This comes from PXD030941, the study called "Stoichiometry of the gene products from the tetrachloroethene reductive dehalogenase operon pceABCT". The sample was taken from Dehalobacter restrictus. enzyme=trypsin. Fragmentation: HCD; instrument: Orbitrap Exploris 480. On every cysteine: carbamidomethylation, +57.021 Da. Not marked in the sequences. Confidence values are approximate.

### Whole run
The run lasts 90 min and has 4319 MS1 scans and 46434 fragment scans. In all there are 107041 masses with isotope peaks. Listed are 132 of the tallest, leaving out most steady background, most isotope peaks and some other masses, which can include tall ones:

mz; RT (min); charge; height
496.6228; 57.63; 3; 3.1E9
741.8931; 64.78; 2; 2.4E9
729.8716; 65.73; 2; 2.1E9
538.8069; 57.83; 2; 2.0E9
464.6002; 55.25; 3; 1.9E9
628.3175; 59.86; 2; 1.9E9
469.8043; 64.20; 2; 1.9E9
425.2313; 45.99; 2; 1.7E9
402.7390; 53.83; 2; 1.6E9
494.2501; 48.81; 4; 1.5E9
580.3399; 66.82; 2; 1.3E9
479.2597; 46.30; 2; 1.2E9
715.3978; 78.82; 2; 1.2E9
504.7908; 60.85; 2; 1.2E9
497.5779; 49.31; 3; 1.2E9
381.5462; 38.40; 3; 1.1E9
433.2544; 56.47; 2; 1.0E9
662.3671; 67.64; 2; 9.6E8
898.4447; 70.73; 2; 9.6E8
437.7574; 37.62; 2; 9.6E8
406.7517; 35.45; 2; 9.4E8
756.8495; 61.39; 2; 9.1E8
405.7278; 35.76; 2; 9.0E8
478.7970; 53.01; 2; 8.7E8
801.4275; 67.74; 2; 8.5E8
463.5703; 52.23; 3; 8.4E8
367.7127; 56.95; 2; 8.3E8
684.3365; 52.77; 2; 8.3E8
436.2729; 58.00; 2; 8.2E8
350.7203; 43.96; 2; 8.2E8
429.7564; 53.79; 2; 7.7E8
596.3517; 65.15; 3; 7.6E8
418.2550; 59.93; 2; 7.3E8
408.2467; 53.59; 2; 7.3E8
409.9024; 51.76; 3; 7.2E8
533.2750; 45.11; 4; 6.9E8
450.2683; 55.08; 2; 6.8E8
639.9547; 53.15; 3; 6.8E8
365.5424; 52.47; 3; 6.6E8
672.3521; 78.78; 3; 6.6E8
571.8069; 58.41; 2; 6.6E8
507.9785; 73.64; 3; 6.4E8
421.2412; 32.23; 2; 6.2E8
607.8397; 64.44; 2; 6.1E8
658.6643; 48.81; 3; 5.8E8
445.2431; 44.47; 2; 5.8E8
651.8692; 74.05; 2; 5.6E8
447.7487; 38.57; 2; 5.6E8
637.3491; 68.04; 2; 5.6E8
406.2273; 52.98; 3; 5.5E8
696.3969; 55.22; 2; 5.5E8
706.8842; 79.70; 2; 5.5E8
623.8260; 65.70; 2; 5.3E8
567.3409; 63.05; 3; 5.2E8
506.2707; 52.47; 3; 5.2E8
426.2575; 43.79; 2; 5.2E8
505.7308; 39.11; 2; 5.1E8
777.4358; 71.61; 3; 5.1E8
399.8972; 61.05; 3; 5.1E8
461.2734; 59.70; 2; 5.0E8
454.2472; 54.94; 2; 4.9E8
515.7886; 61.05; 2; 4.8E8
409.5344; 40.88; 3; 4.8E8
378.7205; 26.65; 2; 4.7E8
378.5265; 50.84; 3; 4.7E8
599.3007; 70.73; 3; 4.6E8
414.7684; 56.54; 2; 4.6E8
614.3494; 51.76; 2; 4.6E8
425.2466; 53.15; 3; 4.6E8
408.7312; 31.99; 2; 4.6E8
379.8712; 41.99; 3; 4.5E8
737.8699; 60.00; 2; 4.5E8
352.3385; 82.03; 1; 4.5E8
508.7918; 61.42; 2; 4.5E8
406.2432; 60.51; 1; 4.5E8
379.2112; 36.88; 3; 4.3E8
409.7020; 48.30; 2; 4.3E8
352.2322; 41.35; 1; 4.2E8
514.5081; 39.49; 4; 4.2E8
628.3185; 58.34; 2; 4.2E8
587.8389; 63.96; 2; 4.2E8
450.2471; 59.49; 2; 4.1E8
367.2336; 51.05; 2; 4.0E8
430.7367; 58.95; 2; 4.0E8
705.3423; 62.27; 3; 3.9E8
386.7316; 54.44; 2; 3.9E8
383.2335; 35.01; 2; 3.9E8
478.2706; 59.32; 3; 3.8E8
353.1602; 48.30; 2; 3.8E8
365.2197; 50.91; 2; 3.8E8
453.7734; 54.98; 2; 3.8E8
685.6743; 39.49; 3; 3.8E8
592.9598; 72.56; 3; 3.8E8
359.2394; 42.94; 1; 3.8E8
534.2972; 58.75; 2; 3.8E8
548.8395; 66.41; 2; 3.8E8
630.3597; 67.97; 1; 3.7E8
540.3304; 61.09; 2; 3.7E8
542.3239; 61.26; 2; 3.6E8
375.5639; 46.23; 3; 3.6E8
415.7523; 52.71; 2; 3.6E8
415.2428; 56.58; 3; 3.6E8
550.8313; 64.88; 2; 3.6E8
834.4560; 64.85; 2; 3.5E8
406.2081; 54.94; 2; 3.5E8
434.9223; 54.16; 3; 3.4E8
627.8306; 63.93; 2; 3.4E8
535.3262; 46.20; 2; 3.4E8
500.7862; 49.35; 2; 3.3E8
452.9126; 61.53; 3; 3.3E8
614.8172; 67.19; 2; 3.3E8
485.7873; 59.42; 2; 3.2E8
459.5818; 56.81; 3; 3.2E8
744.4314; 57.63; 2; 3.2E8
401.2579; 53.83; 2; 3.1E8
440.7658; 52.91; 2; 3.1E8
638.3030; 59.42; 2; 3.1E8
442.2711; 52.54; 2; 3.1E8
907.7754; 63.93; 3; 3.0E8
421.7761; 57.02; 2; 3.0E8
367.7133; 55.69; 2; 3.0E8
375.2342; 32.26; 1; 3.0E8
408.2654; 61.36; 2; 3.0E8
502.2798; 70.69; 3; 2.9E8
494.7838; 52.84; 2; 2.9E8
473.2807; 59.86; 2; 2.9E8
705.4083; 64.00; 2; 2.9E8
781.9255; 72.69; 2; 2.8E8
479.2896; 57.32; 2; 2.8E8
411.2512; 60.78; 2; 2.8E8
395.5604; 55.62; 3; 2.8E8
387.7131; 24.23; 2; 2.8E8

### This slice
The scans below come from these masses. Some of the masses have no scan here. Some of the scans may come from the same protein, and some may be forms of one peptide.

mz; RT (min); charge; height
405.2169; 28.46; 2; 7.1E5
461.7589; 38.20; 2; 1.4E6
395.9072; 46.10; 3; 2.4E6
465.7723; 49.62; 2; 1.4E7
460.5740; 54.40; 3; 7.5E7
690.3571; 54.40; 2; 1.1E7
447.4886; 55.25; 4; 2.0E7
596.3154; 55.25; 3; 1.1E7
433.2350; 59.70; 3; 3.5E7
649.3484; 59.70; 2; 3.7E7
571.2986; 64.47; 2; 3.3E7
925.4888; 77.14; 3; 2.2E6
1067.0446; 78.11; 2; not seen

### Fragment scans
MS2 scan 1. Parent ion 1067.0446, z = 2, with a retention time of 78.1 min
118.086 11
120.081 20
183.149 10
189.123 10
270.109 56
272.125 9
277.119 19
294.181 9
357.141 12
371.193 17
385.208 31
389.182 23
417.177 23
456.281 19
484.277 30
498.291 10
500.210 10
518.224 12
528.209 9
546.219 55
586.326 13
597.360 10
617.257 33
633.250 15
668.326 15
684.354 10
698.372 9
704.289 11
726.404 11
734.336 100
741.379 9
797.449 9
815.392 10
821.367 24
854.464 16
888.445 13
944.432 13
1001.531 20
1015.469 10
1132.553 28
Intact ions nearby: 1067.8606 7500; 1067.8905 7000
Best match: LGVDVIEAGFPITSPGDFEAV
Match probability: 99%
Not ruled out: n/a
From: 2-isopropylmalate synthase (leuA, A0A857DJY6)
Annotated peaks:
y7	734.336
internal PGD	270.109
internal PGDFE	546.219
internal PGDFEA	617.257
b4	385.208
b5	484.277
y11	1132.553
y8	821.367
internal PGDF	417.177
b10	1001.531
Imm-F	120.081
internal FE	277.119
a5	456.281
internal GVDV	371.193
b9	854.464
internal SPGD	357.141
y1	118.086
b7	726.404
b6	597.360
y2	189.123
b8	797.449
internal GVD	272.125

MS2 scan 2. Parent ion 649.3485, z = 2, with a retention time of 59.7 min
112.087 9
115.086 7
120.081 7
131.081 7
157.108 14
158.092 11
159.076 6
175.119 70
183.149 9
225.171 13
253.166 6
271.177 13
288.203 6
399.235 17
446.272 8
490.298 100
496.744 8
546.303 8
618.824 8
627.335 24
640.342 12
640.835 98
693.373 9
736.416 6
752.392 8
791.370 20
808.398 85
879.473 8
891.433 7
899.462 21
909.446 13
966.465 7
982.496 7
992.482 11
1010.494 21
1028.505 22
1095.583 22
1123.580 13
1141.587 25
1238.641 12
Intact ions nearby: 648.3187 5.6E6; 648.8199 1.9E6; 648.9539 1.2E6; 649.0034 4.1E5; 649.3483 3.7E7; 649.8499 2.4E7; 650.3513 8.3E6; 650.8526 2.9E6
Best match: RIEFFDTTLR
Match probability: 99%
Not ruled out: n/a
From: 2-isopropylmalate synthase (leuA, A0A857DJY6)
Annotated peaks:
y4	490.298
prec-NH3++	640.835
b6	808.398
y1	175.119
y9	1141.587
y8	1028.505
a9	1095.583
y7	899.462
b8	1010.494
b6-NH3	791.370
b3	399.235
y1-H2O	157.108
b9	1123.580
y2-NH3	271.177
b7	909.446
prec-H2O++	640.342
y1-NH3	158.092
b8-H2O	992.482
b5	693.373
Imm-R-NH3	112.087
y6	752.392
b8-H2O++	496.744
b4	546.303
a8	982.496
b7-H2O	891.433
Imm-F	120.081
b2-NH3	253.166
y2	288.203

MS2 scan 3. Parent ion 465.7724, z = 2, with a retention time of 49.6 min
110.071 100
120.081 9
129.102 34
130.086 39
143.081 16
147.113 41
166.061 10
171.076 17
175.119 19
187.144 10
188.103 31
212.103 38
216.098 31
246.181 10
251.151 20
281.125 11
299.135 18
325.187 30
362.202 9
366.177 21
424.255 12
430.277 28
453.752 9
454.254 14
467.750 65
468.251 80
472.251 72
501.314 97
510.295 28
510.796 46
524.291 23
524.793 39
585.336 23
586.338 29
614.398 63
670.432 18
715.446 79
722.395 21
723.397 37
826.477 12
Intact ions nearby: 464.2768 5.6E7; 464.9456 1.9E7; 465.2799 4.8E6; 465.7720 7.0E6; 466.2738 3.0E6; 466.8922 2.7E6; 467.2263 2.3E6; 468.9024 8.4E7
Best match: NTTIAALAR
Match probability: 99%
Not ruled out: n/a
From: 2-isopropylmalate synthase (leuA, A0A857DJY6)
Annotated peaks:
y5	501.314
y7	715.446
y6	614.398
a2	188.103
b2	216.098
y4	430.277
y1	175.119
b3-H2O	299.135

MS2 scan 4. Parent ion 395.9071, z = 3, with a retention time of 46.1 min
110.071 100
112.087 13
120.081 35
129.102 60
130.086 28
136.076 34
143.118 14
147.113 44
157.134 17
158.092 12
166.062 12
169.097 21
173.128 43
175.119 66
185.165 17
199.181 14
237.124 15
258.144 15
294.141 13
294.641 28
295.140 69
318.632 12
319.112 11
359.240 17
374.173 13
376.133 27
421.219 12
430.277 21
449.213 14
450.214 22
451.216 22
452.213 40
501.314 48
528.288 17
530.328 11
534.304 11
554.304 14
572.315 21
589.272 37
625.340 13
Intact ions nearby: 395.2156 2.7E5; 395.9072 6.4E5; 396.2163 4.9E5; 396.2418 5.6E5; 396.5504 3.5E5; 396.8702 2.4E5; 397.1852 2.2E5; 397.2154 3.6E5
Compared with scan 3, the neutral mass is about 255.17 Da heavier. The peaks in common include scan 3's y1, y4 and y5.
Best match: VRNTTIAALAR
Match probability: 95%
Not ruled out: n/a
From: 2-isopropylmalate synthase (leuA, A0A857DJY6)
Annotated peaks:
y1	175.119
y5	501.314
b2-NH3++	120.081
b5	572.315
y4	430.277
y3	359.240
b5-H2O	554.304
Imm-R-NH3	112.087
y1-NH3	158.092

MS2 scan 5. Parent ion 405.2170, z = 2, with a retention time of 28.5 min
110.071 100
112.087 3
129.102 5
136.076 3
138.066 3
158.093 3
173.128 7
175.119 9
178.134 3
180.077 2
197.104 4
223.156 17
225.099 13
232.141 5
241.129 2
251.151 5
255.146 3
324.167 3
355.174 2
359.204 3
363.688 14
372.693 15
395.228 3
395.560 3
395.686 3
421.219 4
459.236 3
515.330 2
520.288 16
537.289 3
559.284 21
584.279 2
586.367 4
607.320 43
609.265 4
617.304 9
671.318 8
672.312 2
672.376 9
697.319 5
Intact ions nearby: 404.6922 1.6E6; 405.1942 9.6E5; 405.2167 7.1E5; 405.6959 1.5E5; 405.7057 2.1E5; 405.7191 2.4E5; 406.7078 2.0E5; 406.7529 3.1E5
Best match: HIAESPR
Match probability: 90%
Not ruled out: n/a
From: 2-isopropylmalate synthase (leuA, A0A857DJY6)
Annotated peaks:
Imm-H	110.071
y5	559.284
a2	223.156
b6-H2O	617.304
y1	175.119
b2	251.151
y3	359.204
y1-NH3	158.093
y2-NH3	255.146
Imm-R-NH3	112.087

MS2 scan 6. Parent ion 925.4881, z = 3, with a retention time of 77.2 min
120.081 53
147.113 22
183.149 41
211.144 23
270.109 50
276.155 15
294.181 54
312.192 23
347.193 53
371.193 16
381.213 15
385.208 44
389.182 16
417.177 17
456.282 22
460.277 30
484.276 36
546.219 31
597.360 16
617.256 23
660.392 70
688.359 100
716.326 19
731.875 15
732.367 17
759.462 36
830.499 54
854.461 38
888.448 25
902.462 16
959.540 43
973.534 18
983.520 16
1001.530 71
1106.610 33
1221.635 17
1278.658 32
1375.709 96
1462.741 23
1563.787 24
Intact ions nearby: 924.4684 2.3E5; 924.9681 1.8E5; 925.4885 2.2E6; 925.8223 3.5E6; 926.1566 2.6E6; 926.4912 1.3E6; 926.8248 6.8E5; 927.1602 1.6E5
Against scan 1, the neutral mass is about 641.37 Da heavier. Recurring here: scan 1's b4, b5, b6, b9 and b10. Shifted by that mass: scan 1's y1 to 759.462 (y7 here), y2 to 830.499 (y8 here), y7 to 1375.709 (y13 here), y8 to 1462.741 (y14 here).
Best match: LGVDVIEAGFPITSPGDFEAVSLIAEK
Match probability: 99%
Not ruled out: n/a
From: 2-isopropylmalate synthase (leuA, A0A857DJY6)
Annotated peaks:
y13++	688.359
y13	1375.709
b10	1001.530
y6	660.392
y8	830.499
internal PIT-H2O	294.181
Imm-F	120.081
y3	347.193
internal PGD	270.109
b4	385.208
y9	959.540
internal PI-CO	183.149
b9	854.461
y7	759.462
b5	484.276
y10	1106.610
y12	1278.658
internal PGDFE	546.219
y4	460.277
y15	1563.787
y14	1462.741
internal PGDFEA	617.256
internal PI	211.144
internal PIT	312.192
y1	147.113
a5	456.282
a10	973.534
internal PGDF	417.177
y11	1221.635
internal GVDV	371.193
b10-H2O	983.520
b6	597.360
y2	276.155
y14++	731.875

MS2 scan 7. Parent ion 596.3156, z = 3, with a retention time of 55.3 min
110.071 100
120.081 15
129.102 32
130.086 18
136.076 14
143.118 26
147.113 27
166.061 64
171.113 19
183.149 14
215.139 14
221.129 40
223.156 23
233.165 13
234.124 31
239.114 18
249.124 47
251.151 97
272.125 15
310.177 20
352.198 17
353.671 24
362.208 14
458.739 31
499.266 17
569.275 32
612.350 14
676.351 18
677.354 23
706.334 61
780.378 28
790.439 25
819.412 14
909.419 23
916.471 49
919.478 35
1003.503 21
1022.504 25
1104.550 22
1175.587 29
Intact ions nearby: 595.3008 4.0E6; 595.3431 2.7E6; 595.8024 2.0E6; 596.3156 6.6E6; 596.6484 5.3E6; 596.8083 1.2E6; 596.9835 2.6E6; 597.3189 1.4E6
Best match: IHTFIATSPIHMQYK
Match probability: 99%
Not ruled out: n/a
From: 2-isopropylmalate synthase (leuA, A0A857DJY6)
Annotated peaks:
Imm-H	110.071
b2	251.151
y5	706.334
y7	916.471
internal TF	249.124
internal TF-CO	221.129
y4	569.275
y1-H2O	129.102
y7++	458.739
y10	1175.587
y1	147.113
y5++	353.671
a2	223.156
y9	1104.550
y8	1003.503
y2	310.177
internal HT	239.114
y1-NH3	130.086
b4	499.266
b3	352.198
Imm-F	120.081
internal TFI	362.208
y6	819.412
b5	612.350
Imm-Y	136.076

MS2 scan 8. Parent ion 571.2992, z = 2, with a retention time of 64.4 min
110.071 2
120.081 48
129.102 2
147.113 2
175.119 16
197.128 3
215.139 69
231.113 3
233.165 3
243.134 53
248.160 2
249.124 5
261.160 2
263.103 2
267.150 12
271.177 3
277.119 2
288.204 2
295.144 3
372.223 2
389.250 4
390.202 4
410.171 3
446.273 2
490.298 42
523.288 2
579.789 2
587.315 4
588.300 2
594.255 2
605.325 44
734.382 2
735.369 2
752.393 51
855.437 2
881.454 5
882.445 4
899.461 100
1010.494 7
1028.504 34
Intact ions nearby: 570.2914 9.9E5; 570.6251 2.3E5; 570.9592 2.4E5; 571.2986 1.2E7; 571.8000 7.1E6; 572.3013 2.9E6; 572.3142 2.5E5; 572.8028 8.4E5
Against scan 2, this peptide measures about 156.10 Da lighter. Shared peaks include that scan's y1, y2, y4, y6, y7 and y8. Shifted by that mass: that scan's b3 to 243.134 (b2 here), b4 to 390.202 (b3 here).
Best match: IEFFDTTLR
Match probability: 99%
Not ruled out: n/a
From: 2-isopropylmalate synthase (leuA, A0A857DJY6)
Annotated peaks:
y7	899.461
a2	215.139
b2	243.134
y6	752.393
Imm-F	120.081
y5	605.325
y4	490.298
y8	1028.504
y1	175.119
internal FF-CO	267.150
y8-H2O	1010.494
internal EF-CO	249.124
y7-H2O	881.454
y3	389.250
y5-H2O	587.315
b3	390.202
internal FF	295.144
y2-NH3	271.177
internal FFD	410.171
internal EF	277.119
internal FD	263.103
y2	288.204
y6-H2O	734.382
y6-NH3	735.369
y5-NH3	588.300
y3-NH3	372.223

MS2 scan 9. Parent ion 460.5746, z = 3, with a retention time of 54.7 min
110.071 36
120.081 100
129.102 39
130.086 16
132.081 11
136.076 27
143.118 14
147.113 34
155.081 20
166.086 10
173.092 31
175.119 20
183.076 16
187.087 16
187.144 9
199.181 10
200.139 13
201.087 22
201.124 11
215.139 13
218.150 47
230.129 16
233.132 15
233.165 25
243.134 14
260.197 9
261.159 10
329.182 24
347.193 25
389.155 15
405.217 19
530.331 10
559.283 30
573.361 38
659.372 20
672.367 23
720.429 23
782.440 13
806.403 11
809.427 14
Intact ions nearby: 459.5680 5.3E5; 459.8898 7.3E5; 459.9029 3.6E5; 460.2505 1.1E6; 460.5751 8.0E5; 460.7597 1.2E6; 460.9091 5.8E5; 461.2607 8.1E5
Best match: AWEAIHIAESPR
Match probability: 90%
Not ruled out: n/a
From: 2-isopropylmalate synthase (leuA, A0A857DJY6)
Annotated peaks:
Imm-H	110.071
y5	559.283
y6	672.367
y1	175.119
y7++	405.217
a2	230.129
y7	809.427

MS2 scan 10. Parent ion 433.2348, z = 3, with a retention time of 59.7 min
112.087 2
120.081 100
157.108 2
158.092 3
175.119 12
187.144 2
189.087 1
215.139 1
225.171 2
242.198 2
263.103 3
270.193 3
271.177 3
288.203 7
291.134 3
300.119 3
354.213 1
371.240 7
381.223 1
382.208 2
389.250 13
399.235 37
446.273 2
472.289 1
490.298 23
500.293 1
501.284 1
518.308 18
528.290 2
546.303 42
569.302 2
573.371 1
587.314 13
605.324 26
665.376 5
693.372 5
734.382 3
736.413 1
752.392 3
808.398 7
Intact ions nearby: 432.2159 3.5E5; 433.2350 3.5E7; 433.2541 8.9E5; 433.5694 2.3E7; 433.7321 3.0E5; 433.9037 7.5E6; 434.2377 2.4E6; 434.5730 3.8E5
Same neutral mass as scan 2, at another charge and at about the same time. Shared peaks include scan 2's b3, b4, b5, b6, y1, y2, y4 and y6.
Best match: RIEFFDTTLR
Match probability: 99%
Not ruled out: n/a
From: 2-isopropylmalate synthase (leuA, A0A857DJY6)
Annotated peaks:
Imm-F	120.081
b4	546.303
b3	399.235
y5	605.324
y4	490.298
a4	518.308
y3	389.250
y5-H2O	587.314
y1	175.119
a3	371.240
b6	808.398
y2	288.203
a5	665.376
b5	693.372
y6-H2O	734.382
y2-NH3	271.177
b2	270.193
internal FD	263.103
y1-NH3	158.092
y6	752.392
internal TL-CO	187.144
a2	242.198
y1-H2O	157.108
b4-H2O	528.290
b3-NH3	382.208
Imm-R-NH3	112.087
y4-H2O	472.289
internal TL	215.139
b3-H2O	381.223

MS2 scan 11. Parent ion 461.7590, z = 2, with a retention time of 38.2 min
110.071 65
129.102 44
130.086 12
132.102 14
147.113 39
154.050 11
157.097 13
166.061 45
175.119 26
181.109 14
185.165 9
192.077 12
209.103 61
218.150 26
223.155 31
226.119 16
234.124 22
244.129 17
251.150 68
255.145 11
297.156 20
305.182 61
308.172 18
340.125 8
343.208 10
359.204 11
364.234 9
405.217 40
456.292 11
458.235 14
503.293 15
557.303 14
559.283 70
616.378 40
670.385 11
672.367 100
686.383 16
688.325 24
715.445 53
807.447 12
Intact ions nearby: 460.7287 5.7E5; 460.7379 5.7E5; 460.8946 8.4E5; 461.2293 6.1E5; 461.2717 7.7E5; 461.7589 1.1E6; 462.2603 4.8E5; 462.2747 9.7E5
Against scan 5, the neutral mass is about 113.08 Da heavier. The peaks in common include scan 5's y1, y3 and y5. Moved by the same mass: scan 5's b2 to 364.234 (b3 here).
Best match: IHIAESPR
Match probability: 99%
Not ruled out: n/a
From: 2-isopropylmalate synthase (leuA, A0A857DJY6)
Annotated peaks:
y6	672.367
y5	559.283
b2	251.150
Imm-H	110.071
y7++	405.217
a2	223.155
y1	175.119
y2-NH3	255.145
y3	359.204
b3	364.234

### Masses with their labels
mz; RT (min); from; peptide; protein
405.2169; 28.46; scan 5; HIAESPR; leuA
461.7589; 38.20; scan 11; IHIAESPR; leuA
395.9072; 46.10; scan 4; VRNTTIAALAR; leuA
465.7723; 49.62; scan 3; NTTIAALAR; leuA
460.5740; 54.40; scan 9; AWEAIHIAESPR; leuA
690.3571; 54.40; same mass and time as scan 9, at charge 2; AWEAIHIAESPR; leuA
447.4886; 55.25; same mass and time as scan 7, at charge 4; IHTFIATSPIHMQYK; leuA
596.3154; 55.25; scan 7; IHTFIATSPIHMQYK; leuA
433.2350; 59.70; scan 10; RIEFFDTTLR; leuA
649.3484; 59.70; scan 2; RIEFFDTTLR; leuA
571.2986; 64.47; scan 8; IEFFDTTLR; leuA
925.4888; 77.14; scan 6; LGVDVIEAGFPITSPGDFEAVSLIAEK; leuA
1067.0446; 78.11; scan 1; LGVDVIEAGFPITSPGDFEAV; leuA

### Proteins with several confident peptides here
- Scans 1, 2, 3, 4, 5, 6, 7, 8, 9, 10 and 11: 10 peptides of 2-isopropylmalate synthase (leuA, A0A857DJY6). These scans cover residues 3-12, 37-74 and 83-109 of its 511 residues.